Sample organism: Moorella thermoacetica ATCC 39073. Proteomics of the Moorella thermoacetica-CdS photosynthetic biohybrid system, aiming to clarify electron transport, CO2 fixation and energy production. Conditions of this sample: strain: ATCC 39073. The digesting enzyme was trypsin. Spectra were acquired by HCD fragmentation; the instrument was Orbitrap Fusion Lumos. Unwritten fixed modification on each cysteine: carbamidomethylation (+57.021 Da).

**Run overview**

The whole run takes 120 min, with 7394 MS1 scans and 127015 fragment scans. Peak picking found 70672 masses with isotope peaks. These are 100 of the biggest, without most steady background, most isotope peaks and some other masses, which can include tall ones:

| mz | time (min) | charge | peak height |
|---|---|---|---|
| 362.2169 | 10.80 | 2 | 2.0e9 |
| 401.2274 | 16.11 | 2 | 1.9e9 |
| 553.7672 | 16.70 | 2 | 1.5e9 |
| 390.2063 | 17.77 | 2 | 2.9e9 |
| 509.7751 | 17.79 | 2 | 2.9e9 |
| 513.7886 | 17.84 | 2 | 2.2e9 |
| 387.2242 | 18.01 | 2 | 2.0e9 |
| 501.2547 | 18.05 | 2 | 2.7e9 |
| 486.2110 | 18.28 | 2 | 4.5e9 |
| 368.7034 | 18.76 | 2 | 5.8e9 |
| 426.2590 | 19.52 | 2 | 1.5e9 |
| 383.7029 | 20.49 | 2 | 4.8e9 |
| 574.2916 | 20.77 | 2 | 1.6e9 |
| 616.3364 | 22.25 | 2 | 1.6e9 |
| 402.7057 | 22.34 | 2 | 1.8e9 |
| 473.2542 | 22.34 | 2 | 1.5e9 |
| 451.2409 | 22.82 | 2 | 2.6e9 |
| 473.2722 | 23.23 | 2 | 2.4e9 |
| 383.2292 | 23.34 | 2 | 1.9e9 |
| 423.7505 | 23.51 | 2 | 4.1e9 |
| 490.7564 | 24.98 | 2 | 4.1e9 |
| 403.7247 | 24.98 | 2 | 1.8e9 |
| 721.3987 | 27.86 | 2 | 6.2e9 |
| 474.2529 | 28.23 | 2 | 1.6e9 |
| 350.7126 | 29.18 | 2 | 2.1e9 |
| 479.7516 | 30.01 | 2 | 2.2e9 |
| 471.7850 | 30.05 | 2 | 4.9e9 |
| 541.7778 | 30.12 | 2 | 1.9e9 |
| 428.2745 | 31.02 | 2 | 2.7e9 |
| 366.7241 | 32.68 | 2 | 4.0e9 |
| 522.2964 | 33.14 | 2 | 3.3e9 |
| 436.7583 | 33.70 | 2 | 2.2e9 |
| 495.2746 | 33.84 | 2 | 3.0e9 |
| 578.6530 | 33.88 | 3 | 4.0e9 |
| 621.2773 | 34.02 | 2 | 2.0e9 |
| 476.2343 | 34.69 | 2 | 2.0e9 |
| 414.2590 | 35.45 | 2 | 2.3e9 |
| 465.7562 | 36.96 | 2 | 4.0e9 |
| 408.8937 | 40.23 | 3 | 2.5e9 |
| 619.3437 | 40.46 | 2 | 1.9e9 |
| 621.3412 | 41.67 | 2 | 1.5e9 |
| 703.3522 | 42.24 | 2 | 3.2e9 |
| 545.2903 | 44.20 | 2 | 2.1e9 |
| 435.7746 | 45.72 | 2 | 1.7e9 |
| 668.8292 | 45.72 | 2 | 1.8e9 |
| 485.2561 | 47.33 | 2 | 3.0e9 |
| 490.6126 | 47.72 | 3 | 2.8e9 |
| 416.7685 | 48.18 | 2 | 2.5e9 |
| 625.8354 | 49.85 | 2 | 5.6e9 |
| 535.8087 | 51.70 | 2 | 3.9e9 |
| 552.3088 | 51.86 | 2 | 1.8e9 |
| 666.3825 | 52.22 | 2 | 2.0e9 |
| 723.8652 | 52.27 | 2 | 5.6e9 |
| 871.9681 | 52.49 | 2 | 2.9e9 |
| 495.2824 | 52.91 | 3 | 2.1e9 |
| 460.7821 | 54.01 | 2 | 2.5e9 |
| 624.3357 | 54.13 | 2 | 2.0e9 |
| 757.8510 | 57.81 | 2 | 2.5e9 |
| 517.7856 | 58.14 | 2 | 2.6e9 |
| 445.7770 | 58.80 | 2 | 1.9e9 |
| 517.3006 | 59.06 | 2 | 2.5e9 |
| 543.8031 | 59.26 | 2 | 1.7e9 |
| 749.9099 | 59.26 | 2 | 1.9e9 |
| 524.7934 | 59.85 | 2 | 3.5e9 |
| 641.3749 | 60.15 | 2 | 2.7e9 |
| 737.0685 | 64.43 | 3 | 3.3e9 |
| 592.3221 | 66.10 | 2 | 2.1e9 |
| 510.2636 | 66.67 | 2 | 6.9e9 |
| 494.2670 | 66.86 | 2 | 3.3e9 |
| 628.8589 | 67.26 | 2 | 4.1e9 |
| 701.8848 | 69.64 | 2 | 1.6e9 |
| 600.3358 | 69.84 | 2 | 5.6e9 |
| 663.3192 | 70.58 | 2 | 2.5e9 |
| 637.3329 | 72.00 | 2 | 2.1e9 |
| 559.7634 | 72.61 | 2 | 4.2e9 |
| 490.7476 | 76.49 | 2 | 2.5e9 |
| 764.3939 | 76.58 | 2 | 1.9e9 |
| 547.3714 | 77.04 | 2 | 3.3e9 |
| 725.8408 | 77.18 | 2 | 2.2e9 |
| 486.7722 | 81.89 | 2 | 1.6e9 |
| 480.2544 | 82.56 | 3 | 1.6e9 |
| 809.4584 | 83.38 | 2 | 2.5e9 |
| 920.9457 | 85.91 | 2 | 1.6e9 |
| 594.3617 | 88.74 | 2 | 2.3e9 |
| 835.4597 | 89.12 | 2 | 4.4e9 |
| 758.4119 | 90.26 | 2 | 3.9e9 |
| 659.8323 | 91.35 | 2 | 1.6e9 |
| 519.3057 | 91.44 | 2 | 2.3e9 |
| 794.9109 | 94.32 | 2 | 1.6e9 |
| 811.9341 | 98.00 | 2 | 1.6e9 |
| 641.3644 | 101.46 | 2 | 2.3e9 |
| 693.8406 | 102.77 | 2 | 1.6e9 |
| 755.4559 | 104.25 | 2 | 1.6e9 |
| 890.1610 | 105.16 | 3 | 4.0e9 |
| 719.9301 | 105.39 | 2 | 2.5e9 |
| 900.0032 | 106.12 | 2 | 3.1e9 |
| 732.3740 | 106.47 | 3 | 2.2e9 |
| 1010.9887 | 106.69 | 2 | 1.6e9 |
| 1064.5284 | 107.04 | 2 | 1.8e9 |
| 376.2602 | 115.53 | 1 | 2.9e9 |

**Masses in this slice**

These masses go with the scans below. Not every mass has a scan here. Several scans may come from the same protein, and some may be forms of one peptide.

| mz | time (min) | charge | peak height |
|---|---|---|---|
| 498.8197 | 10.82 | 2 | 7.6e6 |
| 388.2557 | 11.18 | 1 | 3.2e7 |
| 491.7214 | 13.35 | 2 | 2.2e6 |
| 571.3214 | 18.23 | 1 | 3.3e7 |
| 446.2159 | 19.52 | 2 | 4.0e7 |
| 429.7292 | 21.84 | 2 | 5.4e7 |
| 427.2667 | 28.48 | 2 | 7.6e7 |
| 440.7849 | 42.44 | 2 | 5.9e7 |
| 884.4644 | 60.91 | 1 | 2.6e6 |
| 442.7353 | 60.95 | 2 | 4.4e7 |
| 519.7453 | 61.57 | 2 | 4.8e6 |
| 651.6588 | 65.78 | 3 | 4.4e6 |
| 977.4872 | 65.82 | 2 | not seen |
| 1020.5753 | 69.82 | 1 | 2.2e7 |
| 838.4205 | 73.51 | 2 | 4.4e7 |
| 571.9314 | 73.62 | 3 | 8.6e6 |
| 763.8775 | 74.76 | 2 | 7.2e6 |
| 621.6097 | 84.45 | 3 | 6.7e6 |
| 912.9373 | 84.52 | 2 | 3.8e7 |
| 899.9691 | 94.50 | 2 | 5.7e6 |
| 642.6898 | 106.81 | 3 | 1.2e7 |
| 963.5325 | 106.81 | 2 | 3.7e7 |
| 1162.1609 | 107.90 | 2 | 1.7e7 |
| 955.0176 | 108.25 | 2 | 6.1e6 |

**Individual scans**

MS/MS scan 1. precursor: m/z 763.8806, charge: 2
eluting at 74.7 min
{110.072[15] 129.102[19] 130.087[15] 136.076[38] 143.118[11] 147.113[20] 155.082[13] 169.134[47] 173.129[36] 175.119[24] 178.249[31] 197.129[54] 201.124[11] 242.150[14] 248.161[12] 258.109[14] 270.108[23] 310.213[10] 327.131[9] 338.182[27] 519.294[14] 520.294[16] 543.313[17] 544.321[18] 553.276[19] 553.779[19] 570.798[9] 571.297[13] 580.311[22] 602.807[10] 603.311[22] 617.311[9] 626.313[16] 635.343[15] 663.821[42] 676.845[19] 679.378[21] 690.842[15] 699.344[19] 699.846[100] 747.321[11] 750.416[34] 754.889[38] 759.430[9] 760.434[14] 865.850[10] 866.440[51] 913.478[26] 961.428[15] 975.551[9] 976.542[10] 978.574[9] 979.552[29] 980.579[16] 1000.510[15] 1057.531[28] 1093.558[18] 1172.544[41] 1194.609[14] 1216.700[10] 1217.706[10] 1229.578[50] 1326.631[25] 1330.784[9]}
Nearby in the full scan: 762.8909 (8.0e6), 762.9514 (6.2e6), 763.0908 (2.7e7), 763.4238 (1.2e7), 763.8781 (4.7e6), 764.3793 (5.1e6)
Annotated peaks: nothing assigned
Putative peptide: unassigned

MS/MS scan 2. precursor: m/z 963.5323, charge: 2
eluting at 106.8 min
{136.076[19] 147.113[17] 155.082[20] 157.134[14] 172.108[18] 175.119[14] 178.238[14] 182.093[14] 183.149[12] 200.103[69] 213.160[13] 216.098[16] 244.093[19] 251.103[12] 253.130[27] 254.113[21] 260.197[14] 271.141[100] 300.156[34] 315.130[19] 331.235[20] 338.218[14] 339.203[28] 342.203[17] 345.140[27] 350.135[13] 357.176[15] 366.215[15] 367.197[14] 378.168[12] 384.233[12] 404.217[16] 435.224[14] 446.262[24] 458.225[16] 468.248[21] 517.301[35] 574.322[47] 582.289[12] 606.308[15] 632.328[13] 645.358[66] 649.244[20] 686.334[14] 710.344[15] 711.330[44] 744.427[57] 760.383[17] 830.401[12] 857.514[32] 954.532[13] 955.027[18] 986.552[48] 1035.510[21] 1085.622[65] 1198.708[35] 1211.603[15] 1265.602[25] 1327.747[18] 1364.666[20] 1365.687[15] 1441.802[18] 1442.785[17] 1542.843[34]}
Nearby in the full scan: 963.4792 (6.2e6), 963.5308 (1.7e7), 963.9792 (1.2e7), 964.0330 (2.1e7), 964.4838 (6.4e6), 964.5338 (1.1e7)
Annotated peaks: 147.113 -> y1 +K, 260.197 -> y2 +L, 331.235 -> y3 +A, 446.262 -> y4 +D, 517.301 -> y5 +A, 574.322 -> y6 +G, 645.358 -> y7 +A, 744.427 -> y8 +V, 857.514 -> y9 +I, 986.552 -> y10 +E, 1085.622 -> y11 +V, 1198.708 -> y12 +I, 1327.747 -> y13 +E, 1441.802 -> y14 +N, 1542.843 -> y15 +T, 200.103 -> b2 +QA, 271.141 -> b3 +A, 182.093 -> b2-H2O, 253.130 -> b3-H2O, 254.113 -> b3-NH3, 366.215 -> b4-H2O, 367.197 -> b4-NH3, 468.248 -> b5-NH3, 582.289 -> b6-NH3, 710.344 -> b7-H2O, 711.330 -> b7-NH3, 172.108 -> a2, 954.532 -> prec-H2O++, 955.027 -> prec-NH3++, 213.160 -> internal-IV, 216.098 -> internal-TN, 244.093 -> internal-NE, 300.156 -> internal-DAL, 315.130 -> internal-AGAD, 342.203 -> internal-EIV, 345.140 -> internal-TNE, 357.176 -> internal-NEI, 458.225 -> internal-ITNE
Putative peptide: QAAITNEIVEIVAGADALK
P(correct): 99%

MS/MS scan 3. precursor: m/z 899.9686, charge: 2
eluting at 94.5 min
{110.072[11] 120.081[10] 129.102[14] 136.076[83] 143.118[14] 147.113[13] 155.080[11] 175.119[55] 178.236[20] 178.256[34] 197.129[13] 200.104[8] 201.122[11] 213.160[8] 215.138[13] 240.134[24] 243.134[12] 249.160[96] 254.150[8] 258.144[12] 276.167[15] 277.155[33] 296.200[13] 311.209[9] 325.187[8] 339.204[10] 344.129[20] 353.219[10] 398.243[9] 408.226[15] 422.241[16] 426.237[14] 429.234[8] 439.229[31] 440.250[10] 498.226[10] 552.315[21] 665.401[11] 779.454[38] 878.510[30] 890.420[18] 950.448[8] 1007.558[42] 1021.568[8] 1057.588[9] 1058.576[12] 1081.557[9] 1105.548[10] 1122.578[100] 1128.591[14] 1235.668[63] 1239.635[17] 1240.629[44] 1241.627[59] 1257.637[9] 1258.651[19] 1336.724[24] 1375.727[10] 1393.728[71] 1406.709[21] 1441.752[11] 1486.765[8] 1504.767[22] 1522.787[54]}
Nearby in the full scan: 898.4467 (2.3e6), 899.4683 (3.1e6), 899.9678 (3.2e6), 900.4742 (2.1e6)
Annotated peaks: 175.119 -> y1 +R, 276.167 -> y2 +T, 439.229 -> y3 +Y, 552.315 -> y4 +I, 665.401 -> y5 +L, 779.454 -> y6 +N, 878.510 -> y7 +V, 1007.558 -> y8 +E, 1122.578 -> y9 +D, 1235.668 -> y10 +L, 1336.724 -> y11 +T, 1393.728 -> y12 +G, 1522.787 -> y13 +E, 277.155 -> b2 +YL, 1105.548 -> y9-NH3, 1375.727 -> y12-H2O, 1504.767 -> y13-H2O, 249.160 -> a2, 197.129 -> internal-TL-H2O, 215.138 -> internal-TL, 243.134 -> internal-LE, 136.076 -> imm. Y
Putative peptide: YLEGTLDEVNLIYTR
P(correct): 99%

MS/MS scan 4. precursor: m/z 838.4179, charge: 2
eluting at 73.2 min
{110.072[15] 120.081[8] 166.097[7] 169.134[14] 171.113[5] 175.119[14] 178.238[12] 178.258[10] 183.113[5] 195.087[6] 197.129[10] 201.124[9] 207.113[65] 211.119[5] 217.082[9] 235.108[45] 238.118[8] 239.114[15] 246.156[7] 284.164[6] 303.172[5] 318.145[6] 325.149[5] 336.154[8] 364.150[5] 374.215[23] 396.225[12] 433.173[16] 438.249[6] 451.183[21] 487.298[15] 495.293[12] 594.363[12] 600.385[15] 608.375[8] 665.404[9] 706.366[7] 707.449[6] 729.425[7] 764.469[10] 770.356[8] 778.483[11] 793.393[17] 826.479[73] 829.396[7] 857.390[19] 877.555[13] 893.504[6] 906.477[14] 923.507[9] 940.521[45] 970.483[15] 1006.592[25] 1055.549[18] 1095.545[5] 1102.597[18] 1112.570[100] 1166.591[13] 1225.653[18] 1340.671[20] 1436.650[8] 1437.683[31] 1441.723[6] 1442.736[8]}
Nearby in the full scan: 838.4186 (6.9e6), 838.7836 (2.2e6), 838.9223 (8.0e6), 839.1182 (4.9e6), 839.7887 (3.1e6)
Annotated peaks: 175.119 -> y1 +R, 246.156 -> y2 +A, 374.215 -> y3 +Q, 487.298 -> y4 +I, 600.385 -> y5 +L, 729.425 -> y6 +E, 826.479 -> y7 +P, 940.521 -> y8 +N, 1055.549 -> y9 +D, 1112.570 -> y10 +G, 1225.653 -> y11 +I, 1340.671 -> y12 +D, 1441.723 -> y13 +T, 235.108 -> b2 +SF, 336.154 -> b3 +T, 451.183 -> b4 +D, 1095.545 -> y10-NH3, 318.145 -> b3-H2O, 433.173 -> b4-H2O, 207.113 -> a2, 171.113 -> internal-IG, 217.082 -> internal-TD, 364.150 -> internal-FTD, 120.081 -> imm. F, 1442.736 -> y13 isotope
Putative peptide: SFTDIGDNPELIQAR
P(correct): 99%
Probable co-eluting peptide: IPGLQVVAVEPASSPVLSGGM(ox)AGPHK/3 at m/z 838.78, with 438.249 -> y4, 608.375 -> b6, 707.449 -> b7, 778.483 -> b8, 857.390 -> y9, 877.555 -> b9, 970.483 -> y10, 1006.592 -> b10, 1166.591 -> y12

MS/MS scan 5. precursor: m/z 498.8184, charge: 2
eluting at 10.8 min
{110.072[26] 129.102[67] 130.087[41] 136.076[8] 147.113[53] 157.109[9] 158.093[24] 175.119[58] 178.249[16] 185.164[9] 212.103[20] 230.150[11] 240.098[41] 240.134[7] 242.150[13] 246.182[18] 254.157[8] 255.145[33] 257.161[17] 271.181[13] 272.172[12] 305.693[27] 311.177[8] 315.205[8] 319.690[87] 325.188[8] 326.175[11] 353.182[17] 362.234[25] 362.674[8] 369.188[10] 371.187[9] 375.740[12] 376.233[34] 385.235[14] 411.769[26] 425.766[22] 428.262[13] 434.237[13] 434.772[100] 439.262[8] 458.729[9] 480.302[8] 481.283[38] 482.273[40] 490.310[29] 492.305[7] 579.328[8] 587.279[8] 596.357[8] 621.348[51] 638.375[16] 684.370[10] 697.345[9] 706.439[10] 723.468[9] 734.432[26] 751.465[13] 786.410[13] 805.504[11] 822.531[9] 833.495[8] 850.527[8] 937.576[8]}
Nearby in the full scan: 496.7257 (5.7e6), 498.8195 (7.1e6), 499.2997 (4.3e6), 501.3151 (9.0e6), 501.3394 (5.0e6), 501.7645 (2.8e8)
Annotated peaks: 147.113 -> y1 +K, 246.182 -> y2 +V, 638.375 -> b5, 319.690 -> b5++, 751.465 -> b6 +I, 376.233 -> b6++, 850.527 -> b7 +V, 425.766 -> b7++, 129.102 -> y1-H2O, 130.087 -> y1-NH3, 411.769 -> y7-H2O++, 492.305 -> b4-NH3, 621.348 -> b5-NH3, 311.177 -> b5-NH3++, 734.432 -> b6-NH3, 833.495 -> b7-NH3, 723.468 -> a6, 822.531 -> a7, 490.310 -> prec-NH3++, 482.273 -> internal-RPVE
Putative peptide: RRPVEIVK
P(correct): 45%

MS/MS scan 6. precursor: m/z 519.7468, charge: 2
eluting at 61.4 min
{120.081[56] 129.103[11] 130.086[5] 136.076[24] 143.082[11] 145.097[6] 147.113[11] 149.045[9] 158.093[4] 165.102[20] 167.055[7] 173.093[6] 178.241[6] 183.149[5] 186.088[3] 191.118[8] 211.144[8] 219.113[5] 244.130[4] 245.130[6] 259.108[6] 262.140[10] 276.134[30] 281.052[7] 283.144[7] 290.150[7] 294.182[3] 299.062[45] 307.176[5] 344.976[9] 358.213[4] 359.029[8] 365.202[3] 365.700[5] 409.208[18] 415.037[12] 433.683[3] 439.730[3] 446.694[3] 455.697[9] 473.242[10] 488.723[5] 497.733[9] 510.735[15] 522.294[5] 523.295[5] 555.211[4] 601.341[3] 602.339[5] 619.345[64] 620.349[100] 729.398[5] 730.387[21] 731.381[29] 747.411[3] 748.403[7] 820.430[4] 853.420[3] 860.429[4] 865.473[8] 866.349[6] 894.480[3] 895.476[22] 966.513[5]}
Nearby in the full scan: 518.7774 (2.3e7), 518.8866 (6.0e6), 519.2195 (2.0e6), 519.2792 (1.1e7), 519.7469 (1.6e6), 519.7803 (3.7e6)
Annotated peaks: 294.182 -> y2 +KF, 409.208 -> y3 +D, 522.294 -> y4 +I, 853.420 -> y7 +AEM, 186.088 -> b2 +NA, 158.093 -> a2, 120.081 -> imm. F
Putative peptide: NAAEMIDKF
P(correct): 25%

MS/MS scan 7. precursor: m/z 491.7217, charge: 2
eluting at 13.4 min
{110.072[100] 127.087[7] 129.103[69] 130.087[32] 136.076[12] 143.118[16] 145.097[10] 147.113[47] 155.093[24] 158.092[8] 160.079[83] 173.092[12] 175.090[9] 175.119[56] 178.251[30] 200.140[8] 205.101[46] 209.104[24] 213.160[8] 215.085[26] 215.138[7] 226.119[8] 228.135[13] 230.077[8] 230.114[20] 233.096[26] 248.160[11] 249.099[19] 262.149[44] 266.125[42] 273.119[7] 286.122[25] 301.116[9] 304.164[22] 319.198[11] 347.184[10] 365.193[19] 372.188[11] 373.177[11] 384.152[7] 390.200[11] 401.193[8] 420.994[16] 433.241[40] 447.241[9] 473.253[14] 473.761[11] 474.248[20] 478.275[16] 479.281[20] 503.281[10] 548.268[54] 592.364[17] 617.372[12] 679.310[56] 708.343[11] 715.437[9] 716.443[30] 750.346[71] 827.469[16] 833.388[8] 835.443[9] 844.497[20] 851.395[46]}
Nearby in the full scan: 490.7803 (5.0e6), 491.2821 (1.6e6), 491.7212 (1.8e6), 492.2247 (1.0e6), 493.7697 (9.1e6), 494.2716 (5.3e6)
Annotated peaks: 147.113 -> y1 +K, 248.160 -> y2 +T, 319.198 -> y3 +A, 433.241 -> y4 +N, 548.268 -> y5 +D, 679.310 -> y6 +M, 750.346 -> y7 +A, 851.395 -> y8 +T, 233.096 -> b2 +MT, 129.103 -> y1-H2O, 130.087 -> y1-NH3, 266.125 -> y5-NH3++, 833.388 -> y8-H2O, 215.085 -> b2-H2O, 286.122 -> b3-H2O, 205.101 -> a2, 301.116 -> internal-DNA
Putative peptide: MTAMDNATK
P(correct): 99%
Probable co-eluting peptide: HQVLLQDK/2 at m/z 490.78, with 365.193 -> b3, 390.200 -> y3, 478.275 -> b4, 503.281 -> y4, 715.437 -> y6

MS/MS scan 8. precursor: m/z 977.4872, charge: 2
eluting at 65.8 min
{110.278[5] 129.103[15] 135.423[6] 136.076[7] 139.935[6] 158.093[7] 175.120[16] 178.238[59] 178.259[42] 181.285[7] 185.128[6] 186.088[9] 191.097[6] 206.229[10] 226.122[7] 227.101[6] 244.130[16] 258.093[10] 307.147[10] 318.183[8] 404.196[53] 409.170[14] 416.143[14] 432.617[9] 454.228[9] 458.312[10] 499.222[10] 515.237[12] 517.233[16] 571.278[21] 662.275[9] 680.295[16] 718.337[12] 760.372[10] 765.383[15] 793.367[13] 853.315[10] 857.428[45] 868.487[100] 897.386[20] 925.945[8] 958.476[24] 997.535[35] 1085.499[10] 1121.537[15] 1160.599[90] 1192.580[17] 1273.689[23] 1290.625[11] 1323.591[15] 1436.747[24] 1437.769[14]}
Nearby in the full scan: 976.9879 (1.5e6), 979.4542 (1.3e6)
Annotated peaks: 175.120 -> y1 +R, 458.312 -> y4 +AVL, 868.487 -> y8, 997.535 -> y9 +E, 1160.599 -> y10 +Y, 1273.689 -> y11 +I, 1436.747 -> y12 +Y, 244.130 -> b2 +KD, 517.233 -> b5 +TGD, 680.295 -> b6 +Y, 793.367 -> b7 +I, 1085.499 -> b9 +YE, 158.093 -> y1-NH3, 226.122 -> b2-H2O, 227.101 -> b2-NH3, 499.222 -> b5-H2O, 662.275 -> b6-H2O, 765.383 -> a7, 136.076 -> imm. Y
Putative peptide: KDTGDYIYEPSPEAVLR isolated at M+1
P(correct): 99%

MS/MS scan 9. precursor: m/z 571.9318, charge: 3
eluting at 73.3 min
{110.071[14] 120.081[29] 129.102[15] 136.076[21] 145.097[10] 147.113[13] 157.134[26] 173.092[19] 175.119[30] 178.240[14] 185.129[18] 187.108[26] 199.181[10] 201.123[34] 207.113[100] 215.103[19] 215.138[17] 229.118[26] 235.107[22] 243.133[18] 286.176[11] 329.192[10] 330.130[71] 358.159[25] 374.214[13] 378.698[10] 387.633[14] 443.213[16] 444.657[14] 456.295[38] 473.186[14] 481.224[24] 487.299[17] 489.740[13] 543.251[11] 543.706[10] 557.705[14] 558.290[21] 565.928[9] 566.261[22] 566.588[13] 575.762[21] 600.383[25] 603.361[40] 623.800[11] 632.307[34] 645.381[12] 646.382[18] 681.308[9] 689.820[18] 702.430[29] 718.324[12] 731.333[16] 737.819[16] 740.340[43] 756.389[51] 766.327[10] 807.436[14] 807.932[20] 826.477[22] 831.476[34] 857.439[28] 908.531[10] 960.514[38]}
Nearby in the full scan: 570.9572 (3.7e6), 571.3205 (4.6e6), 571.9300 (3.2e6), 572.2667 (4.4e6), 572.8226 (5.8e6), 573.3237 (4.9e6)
Against scan 4, the neutral mass is about 37.95 Da heavier. Recurring here: that scan's b2, y1, y3, y4, y5 and y7.
Annotated peaks: 175.119 -> y1 +R, 374.214 -> y3 +QA, 487.299 -> y4 +I, 600.383 -> y5 +L, 826.477 -> y7 +PE, 575.762 -> y10++ +GD(ca)N, 632.307 -> y11++ +I, 689.820 -> y12++ +D, 740.340 -> y13++ +T, 235.107 -> b2 +SF, 681.308 -> y12-NH3++, 731.333 -> y13-H2O++, 207.113 -> a2, 565.928 -> prec-H2O+++, 566.261 -> prec-NH3+++, 120.081 -> imm. F
Putative peptide: SFTDIGDNPELIQAR and a calcium ion in place of two protons (+37.947 Da), position not fixed by the fragments
P(correct): 90%

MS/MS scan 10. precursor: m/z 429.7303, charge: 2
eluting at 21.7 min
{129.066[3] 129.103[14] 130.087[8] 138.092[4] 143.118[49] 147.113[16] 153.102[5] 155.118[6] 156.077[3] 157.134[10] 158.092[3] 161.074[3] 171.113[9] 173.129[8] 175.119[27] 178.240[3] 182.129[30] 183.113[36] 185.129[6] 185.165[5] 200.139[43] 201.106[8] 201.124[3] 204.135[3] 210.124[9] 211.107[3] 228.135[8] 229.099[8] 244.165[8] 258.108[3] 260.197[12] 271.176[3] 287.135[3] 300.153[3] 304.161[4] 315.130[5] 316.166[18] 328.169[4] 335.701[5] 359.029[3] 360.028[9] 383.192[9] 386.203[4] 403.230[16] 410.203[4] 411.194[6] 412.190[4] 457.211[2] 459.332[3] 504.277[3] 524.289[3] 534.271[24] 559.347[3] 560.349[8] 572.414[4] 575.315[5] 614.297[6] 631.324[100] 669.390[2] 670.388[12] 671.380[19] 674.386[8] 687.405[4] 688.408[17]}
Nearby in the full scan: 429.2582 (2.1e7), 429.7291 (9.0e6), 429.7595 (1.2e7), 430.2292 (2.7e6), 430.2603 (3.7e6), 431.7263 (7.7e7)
Annotated peaks: 175.119 -> y1 +R, 304.161 -> y2 +E, 403.230 -> y3 +V, 534.271 -> y4 +M, 631.324 -> y5 +P, 316.166 -> y5++, 228.135 -> b2 +QV, 158.092 -> y1-NH3, 287.135 -> y2-NH3, 386.203 -> y3-NH3, 614.297 -> y5-NH3, 210.124 -> b2-H2O, 211.107 -> b2-NH3, 200.139 -> a2, 328.169 -> internal-VPM, 457.211 -> internal-PMVE
Putative peptide: QVPMVER
P(correct): 99%

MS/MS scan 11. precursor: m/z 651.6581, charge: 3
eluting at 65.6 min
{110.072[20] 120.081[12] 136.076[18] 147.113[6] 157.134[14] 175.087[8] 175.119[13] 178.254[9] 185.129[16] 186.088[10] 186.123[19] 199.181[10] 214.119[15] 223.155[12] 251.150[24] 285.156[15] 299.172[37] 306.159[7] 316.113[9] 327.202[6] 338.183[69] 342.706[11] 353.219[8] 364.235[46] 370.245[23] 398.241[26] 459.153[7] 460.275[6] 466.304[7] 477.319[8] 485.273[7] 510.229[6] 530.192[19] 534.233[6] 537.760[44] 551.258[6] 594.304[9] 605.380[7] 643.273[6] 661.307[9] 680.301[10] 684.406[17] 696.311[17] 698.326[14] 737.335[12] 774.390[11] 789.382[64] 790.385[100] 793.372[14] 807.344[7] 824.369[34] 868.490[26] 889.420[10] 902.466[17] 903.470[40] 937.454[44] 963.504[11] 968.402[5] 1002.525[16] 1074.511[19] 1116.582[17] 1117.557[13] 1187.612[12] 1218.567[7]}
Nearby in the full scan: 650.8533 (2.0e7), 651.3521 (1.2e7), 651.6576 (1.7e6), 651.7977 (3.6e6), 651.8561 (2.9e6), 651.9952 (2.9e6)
Annotated peaks: 175.119 -> y1 +R, 684.406 -> y6, 342.706 -> y6++, 868.490 -> y8 +PS, 793.372 -> b7, 370.245 -> y3-NH3, 534.233 -> b9-H2O++, 136.076 -> imm. Y
Putative peptide: KDTGDYIYEPSPEAVLR
P(correct): 90%

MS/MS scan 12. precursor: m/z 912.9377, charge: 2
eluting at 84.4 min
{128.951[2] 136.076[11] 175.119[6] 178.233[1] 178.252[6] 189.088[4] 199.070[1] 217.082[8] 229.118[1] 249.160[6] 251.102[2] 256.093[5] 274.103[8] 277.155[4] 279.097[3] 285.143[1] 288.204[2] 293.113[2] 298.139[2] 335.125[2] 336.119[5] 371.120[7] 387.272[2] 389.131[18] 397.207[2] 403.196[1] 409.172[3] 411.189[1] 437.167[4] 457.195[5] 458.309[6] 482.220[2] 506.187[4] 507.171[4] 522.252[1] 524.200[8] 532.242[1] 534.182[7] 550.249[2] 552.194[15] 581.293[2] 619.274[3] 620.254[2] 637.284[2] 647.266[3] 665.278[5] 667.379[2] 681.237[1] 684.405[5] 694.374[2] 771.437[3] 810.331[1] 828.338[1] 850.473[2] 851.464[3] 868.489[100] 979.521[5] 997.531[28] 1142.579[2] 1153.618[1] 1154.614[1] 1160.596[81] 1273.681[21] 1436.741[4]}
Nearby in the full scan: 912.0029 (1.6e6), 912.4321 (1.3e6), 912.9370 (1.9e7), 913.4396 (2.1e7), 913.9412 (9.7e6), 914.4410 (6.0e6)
Against scan 11, the neutral mass is about 128.09 Da lighter. Shared peaks include scan 11's y1, y6 and y8. Shifted by that mass: scan 11's b7 to 665.278 (b6 here).
Annotated peaks: 175.119 -> y1 +R, 288.204 -> y2 +L, 387.272 -> y3 +V, 458.309 -> y4 +A, 684.405 -> y6 +PE, 771.437 -> y7 +S, 868.489 -> y8 +P, 997.531 -> y9 +E, 1160.596 -> y10 +Y, 1273.681 -> y11 +I, 1436.741 -> y12 +Y, 217.082 -> b2 +DT, 274.103 -> b3 +G, 389.131 -> b4 +D, 552.194 -> b5 +Y, 665.278 -> b6 +I, 828.338 -> b7 +Y, 667.379 -> y6-NH3, 850.473 -> y8-H2O, 851.464 -> y8-NH3, 979.521 -> y9-H2O, 1142.579 -> y10-H2O, 199.070 -> b2-H2O, 256.093 -> b3-H2O, 371.120 -> b4-H2O, 534.182 -> b5-H2O, 647.266 -> b6-H2O, 810.331 -> b7-H2O, 189.088 -> a2, 524.200 -> a5, 637.284 -> a6, 249.160 -> internal-YI-CO, 251.102 -> internal-DY-CO, 277.155 -> internal-YI, 279.097 -> internal-DY, 293.113 -> internal-YE, 298.139 -> internal-PEA, 336.119 -> internal-GDY, 397.207 -> internal-PEAV, 411.189 -> internal-EPSP, 437.167 -> internal-TGDY, 581.293 -> internal-PSPEAV, 136.076 -> imm. Y
Putative peptide: DTGDYIYEPSPEAVLR
P(correct): 99%

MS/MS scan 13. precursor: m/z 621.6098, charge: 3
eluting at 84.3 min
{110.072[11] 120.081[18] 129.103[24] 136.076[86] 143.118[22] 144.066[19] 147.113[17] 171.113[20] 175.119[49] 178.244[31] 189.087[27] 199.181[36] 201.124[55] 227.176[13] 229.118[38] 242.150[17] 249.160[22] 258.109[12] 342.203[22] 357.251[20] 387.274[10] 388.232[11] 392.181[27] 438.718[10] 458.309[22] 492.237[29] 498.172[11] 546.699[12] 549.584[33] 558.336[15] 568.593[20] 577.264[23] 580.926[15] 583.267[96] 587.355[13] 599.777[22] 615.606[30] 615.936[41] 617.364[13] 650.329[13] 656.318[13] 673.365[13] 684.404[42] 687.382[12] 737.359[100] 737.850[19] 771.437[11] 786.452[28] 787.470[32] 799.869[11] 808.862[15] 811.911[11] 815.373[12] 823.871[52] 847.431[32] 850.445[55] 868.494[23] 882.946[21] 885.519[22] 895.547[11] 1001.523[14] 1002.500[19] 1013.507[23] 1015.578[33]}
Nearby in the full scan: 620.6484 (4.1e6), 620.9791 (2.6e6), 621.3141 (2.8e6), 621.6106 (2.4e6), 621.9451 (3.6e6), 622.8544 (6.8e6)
Against scan 12, the neutral mass is about 37.95 Da heavier. Shared peaks include scan 12's y1, y3, y4, y6, y7 and y8.
Annotated peaks: 175.119 -> y1 +R, 387.274 -> y3 +VL, 458.309 -> y4 +A, 587.355 -> y5 +E, 684.404 -> y6 +P, 771.437 -> y7 +S, 868.494 -> y8 +P, 599.777 -> y10++ +YE(ca), 656.318 -> y11++ +I, 737.850 -> y12++ +Y, 823.871 -> y14++ +GD, 549.584 -> y14+++, 583.267 -> y15+++ +T, 189.087 -> a2, 615.606 -> prec-H2O+++, 615.936 -> prec-NH3+++, 392.181 -> internal-DYI, 136.076 -> imm. Y
Putative peptide: DTGDYIYEPSPEAVLR + a calcium ion in place of two protons (+37.947 Da) (site open)
P(correct): 90%

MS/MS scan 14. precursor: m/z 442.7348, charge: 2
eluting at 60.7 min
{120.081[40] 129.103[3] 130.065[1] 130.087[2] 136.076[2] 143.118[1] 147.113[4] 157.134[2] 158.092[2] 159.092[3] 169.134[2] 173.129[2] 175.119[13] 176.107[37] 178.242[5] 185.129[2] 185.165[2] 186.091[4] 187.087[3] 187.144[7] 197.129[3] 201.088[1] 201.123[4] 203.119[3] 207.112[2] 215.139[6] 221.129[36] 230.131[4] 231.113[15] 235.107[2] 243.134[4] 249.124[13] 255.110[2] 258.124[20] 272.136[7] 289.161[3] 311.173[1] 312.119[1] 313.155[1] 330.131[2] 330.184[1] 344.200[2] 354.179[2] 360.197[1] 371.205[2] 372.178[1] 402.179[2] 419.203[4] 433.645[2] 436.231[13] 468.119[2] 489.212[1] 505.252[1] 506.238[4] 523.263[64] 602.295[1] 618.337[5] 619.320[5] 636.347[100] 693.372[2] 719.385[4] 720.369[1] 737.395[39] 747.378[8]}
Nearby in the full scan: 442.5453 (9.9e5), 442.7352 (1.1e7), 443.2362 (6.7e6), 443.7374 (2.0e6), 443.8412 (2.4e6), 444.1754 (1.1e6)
Annotated peaks: 175.119 -> y1 +R, 289.161 -> y2 +N, 436.231 -> y3 +F, 523.263 -> y4 +S, 636.347 -> y5 +L, 737.395 -> y6 +T, 249.124 -> b2 +FT, 158.092 -> y1-NH3, 272.136 -> y2-NH3, 419.203 -> y3-NH3, 505.252 -> y4-H2O, 506.238 -> y4-NH3, 618.337 -> y5-H2O, 619.320 -> y5-NH3, 719.385 -> y6-H2O, 720.369 -> y6-NH3, 360.197 -> y6-H2O++, 231.113 -> b2-H2O, 344.200 -> b3-H2O, 221.129 -> a2, 173.129 -> internal-LS-CO, 187.144 -> internal-TL-CO, 197.129 -> internal-TL-H2O, 201.123 -> internal-LS, 207.112 -> internal-SF-CO, 215.139 -> internal-TL, 235.107 -> internal-SF, 120.081 -> imm. F
Putative peptide: FTLSFNR
P(correct): 99%

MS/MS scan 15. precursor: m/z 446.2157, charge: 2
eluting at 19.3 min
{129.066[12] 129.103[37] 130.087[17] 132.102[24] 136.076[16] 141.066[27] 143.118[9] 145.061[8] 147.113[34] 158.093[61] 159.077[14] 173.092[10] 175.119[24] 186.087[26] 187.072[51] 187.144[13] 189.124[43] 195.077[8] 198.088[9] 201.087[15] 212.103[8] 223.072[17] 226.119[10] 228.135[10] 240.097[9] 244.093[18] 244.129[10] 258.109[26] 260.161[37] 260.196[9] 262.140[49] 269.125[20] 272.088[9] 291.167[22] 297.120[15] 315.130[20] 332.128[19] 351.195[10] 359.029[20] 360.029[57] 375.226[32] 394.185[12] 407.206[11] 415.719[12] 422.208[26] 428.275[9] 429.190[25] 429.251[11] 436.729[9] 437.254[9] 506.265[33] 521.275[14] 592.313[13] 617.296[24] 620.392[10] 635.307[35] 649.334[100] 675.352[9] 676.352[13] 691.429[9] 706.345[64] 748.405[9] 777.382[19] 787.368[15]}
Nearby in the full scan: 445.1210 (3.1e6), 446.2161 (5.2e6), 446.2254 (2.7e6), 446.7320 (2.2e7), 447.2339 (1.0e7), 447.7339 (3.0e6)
Annotated peaks: 147.113 -> y1 +K, 262.140 -> y2 +D, 375.226 -> y3 +I, 506.265 -> y4 +M, 635.307 -> y5 +E, 706.345 -> y6 +A, 777.382 -> y7 +A, 186.087 -> b2 +NA, 129.103 -> y1-H2O, 130.087 -> y1-NH3, 244.129 -> y2-H2O, 617.296 -> y5-H2O, 240.097 -> b3-NH3, 158.093 -> a2, 332.128 -> internal-AEM
Putative peptide: NAAEMIDK
P(correct): 99%
Probable co-eluting peptide: SGVGAVMGSK/2 at m/z 446.73, with 145.061 -> b2, 291.167 -> y3, 422.208 -> y4, 521.275 -> y5, 592.313 -> y6, 649.334 -> y7, 748.405 -> y8

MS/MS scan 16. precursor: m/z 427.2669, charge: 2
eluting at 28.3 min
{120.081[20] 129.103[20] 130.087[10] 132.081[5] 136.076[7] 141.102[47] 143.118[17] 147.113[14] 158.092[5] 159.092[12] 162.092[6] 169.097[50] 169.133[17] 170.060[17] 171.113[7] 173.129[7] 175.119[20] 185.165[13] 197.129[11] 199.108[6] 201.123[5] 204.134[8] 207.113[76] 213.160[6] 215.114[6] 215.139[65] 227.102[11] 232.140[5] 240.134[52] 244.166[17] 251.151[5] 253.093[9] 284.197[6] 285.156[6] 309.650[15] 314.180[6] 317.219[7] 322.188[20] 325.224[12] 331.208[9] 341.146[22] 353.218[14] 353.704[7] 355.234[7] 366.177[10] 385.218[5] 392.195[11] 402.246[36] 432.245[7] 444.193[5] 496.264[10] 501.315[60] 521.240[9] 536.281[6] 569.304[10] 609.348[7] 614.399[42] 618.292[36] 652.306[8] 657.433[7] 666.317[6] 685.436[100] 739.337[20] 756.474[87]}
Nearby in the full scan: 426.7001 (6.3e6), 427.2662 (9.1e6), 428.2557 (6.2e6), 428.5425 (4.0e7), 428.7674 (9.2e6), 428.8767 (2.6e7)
Annotated peaks: 175.119 -> y1 +R, 232.140 -> y2 +G, 331.208 -> y3 +V, 402.246 -> y4 +A, 501.315 -> y5 +V, 614.399 -> y6 +L, 685.436 -> y7 +A, 756.474 -> y8 +A, 169.097 -> b2 +PA, 240.134 -> b3 +A, 353.218 -> b4 +L, 158.092 -> y1-NH3, 215.114 -> y2-NH3, 314.180 -> y3-NH3, 385.218 -> y4-NH3, 141.102 -> a2, 325.224 -> a4, 143.118 -> internal-VA-CO, 171.113 -> internal-VA, 185.165 -> internal-LV-CO, 213.160 -> internal-LV, 284.197 -> internal-ALV, 355.234 -> internal-AALV
Putative peptide: PAALVAVGR
P(correct): 99%

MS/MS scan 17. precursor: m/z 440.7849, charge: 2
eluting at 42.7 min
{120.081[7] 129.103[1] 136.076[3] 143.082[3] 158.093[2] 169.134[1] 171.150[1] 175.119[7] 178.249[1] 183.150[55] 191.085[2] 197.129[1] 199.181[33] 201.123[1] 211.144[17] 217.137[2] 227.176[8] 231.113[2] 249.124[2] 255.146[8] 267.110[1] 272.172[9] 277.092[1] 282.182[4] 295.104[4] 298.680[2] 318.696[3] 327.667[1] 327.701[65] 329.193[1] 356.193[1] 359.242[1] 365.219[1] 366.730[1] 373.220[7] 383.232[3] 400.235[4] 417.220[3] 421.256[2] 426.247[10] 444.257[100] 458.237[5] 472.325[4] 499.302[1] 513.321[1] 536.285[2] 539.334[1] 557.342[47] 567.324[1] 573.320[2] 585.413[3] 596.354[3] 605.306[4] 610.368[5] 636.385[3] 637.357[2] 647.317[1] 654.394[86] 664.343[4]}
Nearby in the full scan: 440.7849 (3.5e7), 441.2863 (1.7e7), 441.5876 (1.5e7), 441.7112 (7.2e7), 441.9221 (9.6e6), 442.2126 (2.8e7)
Annotated peaks: 175.119 -> y1 +R, 272.172 -> y2 +P, 373.220 -> y3 +T, 444.257 -> y4 +A, 557.342 -> y5 +I, 654.394 -> y6 +P, 327.701 -> y6++, 227.176 -> b2 +LL, 158.093 -> y1-NH3, 255.146 -> y2-NH3, 356.193 -> y3-NH3, 426.247 -> y4-H2O, 539.334 -> y5-H2O, 636.385 -> y6-H2O, 318.696 -> y6-H2O++, 199.181 -> a2, 183.150 -> internal-LP-CO, 211.144 -> internal-LP, 282.182 -> internal-PIA, 383.232 -> internal-PIAT
Putative peptide: LLPIATPR
P(correct): 99%

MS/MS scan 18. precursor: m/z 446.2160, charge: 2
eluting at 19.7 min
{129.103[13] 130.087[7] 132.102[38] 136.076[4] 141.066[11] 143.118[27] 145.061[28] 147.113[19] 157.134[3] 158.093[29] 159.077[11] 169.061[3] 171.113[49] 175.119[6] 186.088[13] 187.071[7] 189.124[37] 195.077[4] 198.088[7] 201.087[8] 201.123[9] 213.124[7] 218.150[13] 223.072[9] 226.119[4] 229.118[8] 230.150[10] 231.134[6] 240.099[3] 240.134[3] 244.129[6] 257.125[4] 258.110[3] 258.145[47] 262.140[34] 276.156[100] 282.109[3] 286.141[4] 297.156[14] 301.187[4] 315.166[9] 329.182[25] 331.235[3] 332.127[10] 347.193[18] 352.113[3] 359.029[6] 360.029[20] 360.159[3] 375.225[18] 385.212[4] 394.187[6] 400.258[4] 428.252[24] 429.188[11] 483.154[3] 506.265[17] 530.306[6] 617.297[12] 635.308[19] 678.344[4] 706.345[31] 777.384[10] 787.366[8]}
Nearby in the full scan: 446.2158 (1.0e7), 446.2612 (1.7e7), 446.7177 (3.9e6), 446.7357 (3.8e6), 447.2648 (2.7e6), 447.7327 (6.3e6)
The same precursor as scan 15 and at about the same time. Recurring here: that scan's b2, y1, y2, y3, y4, y5, y6 and y7.
Annotated peaks: 147.113 -> y1 +K, 262.140 -> y2 +D, 375.225 -> y3 +I, 506.265 -> y4 +M, 635.308 -> y5 +E, 706.345 -> y6 +A, 777.384 -> y7 +A, 186.088 -> b2 +NA, 257.125 -> b3 +A, 129.103 -> y1-H2O, 130.087 -> y1-NH3, 244.129 -> y2-H2O, 617.297 -> y5-H2O, 169.061 -> b2-NH3, 240.099 -> b3-NH3, 158.093 -> a2, 332.127 -> internal-AEM, 360.159 -> internal-MID
Putative peptide: NAAEMIDK
P(correct): 99%

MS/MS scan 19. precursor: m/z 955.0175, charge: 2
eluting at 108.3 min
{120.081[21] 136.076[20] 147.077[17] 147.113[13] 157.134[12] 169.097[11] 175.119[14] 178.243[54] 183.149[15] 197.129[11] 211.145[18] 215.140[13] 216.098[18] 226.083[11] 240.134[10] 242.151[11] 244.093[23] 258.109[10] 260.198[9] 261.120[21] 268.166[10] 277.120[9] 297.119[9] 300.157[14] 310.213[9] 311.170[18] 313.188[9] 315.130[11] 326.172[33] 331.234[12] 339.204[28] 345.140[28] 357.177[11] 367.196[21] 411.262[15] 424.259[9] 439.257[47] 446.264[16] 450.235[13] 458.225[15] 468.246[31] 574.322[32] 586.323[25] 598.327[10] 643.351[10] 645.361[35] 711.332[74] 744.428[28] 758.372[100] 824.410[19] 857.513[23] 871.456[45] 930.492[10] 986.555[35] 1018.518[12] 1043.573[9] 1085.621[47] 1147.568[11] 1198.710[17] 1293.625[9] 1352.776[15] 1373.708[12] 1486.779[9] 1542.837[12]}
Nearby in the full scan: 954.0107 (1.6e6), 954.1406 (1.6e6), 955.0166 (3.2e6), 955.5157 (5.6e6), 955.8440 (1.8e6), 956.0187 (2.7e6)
Against scan 2, this peptide measures about 17.03 Da lighter. Shared peaks include that scan's y6, y7, y8, y9, y10, y11, y12 and y15.
Annotated peaks: 147.113 -> y1 +K, 260.198 -> y2 +L, 331.234 -> y3 +A, 446.264 -> y4 +D, 574.322 -> y6 +GA, 645.361 -> y7 +A, 744.428 -> y8 +V, 857.513 -> y9 +I, 986.555 -> y10 +E, 1085.621 -> y11 +V, 1198.710 -> y12 +I, 1542.837 -> y15 +TNE, 367.196 -> b4, 468.246 -> b5 +T, 711.332 -> b7 +NE, 824.410 -> b8 +I, 450.235 -> b5-H2O, 339.204 -> a4, 244.093 -> internal-GAD, 258.109 -> internal-ADA, 300.157 -> internal-DAL, 315.130 -> internal-AGAD, 345.140 -> internal-TNE, 357.177 -> internal-NEI, 458.225 -> internal-ITNE
Putative peptide: (pyro)-QAAITNEIVEIVAGADALK
P(correct): 99%

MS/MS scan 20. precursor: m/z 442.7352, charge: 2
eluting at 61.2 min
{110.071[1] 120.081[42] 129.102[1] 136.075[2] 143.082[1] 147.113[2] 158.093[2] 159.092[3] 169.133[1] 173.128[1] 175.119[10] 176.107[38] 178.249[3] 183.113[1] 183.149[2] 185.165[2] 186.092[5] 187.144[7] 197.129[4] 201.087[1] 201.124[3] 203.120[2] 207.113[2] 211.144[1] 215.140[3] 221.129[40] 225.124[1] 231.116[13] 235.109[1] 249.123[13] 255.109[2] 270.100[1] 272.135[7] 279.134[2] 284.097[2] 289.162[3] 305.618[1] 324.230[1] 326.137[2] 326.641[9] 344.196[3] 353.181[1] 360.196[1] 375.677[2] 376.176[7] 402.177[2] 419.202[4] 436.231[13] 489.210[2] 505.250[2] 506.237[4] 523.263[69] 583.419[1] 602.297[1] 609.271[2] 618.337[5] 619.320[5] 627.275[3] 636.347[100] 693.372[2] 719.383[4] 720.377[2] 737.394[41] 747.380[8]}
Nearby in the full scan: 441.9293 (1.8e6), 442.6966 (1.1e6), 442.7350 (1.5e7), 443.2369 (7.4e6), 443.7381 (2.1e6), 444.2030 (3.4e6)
Same precursor as scan 14. Shared peaks include scan 14's b2, y1, y2, y3, y4, y5 and y6.
Annotated peaks: 175.119 -> y1 +R, 289.162 -> y2 +N, 436.231 -> y3 +F, 523.263 -> y4 +S, 636.347 -> y5 +L, 737.394 -> y6 +T, 249.123 -> b2 +FT, 158.093 -> y1-NH3, 272.135 -> y2-NH3, 419.202 -> y3-NH3, 505.250 -> y4-H2O, 506.237 -> y4-NH3, 618.337 -> y5-H2O, 619.320 -> y5-NH3, 719.383 -> y6-H2O, 360.196 -> y6-H2O++, 231.116 -> b2-H2O, 344.196 -> b3-H2O, 221.129 -> a2, 173.128 -> internal-LS-CO, 183.113 -> internal-LS-H2O, 187.144 -> internal-TL-CO, 197.129 -> internal-TL-H2O, 201.124 -> internal-LS, 207.113 -> internal-SF-CO, 215.140 -> internal-TL, 235.109 -> internal-SF, 120.081 -> imm. F
Putative peptide: FTLSFNR
P(correct): 99%

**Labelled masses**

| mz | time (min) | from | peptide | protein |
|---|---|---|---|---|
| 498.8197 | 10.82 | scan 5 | RRPVEIVK (only a guess) | atpG, if the peptide is right |
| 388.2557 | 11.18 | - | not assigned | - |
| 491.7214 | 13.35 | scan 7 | MTAMDNATK | atpG |
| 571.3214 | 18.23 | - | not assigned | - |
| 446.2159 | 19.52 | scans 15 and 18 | NAAEMIDK | atpG |
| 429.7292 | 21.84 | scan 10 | QVPMVER | atpG |
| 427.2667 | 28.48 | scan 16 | PAALVAVGR | atpG |
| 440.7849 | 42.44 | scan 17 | LLPIATPR | atpG |
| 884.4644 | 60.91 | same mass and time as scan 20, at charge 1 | FTLSFNR | atpG |
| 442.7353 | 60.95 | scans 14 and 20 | FTLSFNR | atpG |
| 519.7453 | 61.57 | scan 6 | NAAEMIDKF (only a guess) | atpG, if the peptide is right |
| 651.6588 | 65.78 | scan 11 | KDTGDYIYEPSPEAVLR | atpG |
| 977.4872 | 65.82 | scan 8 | KDTGDYIYEPSPEAVLR isolated at M+1 | atpG |
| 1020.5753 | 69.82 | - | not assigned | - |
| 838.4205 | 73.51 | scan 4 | SFTDIGDNPELIQAR | atpG |
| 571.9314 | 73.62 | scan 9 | SFTDIGDNPELIQAR with a calcium ion in place of two protons (+37.947 Da); the site is not settled | atpG |
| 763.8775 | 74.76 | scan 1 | not assigned | - |
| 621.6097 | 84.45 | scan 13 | DTGDYIYEPSPEAVLR with a calcium ion in place of two protons (+37.947 Da) (unlocalised) | atpG |
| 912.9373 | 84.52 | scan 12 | DTGDYIYEPSPEAVLR | atpG |
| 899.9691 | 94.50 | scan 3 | YLEGTLDEVNLIYTR | atpG |
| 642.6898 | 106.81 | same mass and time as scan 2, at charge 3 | QAAITNEIVEIVAGADALK | atpG |
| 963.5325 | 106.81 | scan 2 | QAAITNEIVEIVAGADALK | atpG |
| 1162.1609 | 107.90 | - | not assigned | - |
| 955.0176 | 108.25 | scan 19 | (pyro)-QAAITNEIVEIVAGADALK | atpG |

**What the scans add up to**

- Scans 2, 3, 4, 7, 8, 9, 10, 11, 12, 13, 14, 15, 16, 17, 18, 19 and 20: 11 peptides of ATP synthase gamma chain (atpG, O05432). These scans cover residues 109-117, 133-147, 157-171, 178-192, 195-211, 238-261 and 264-282 of its 282 residues. Scans 5 and 6 may belong here too.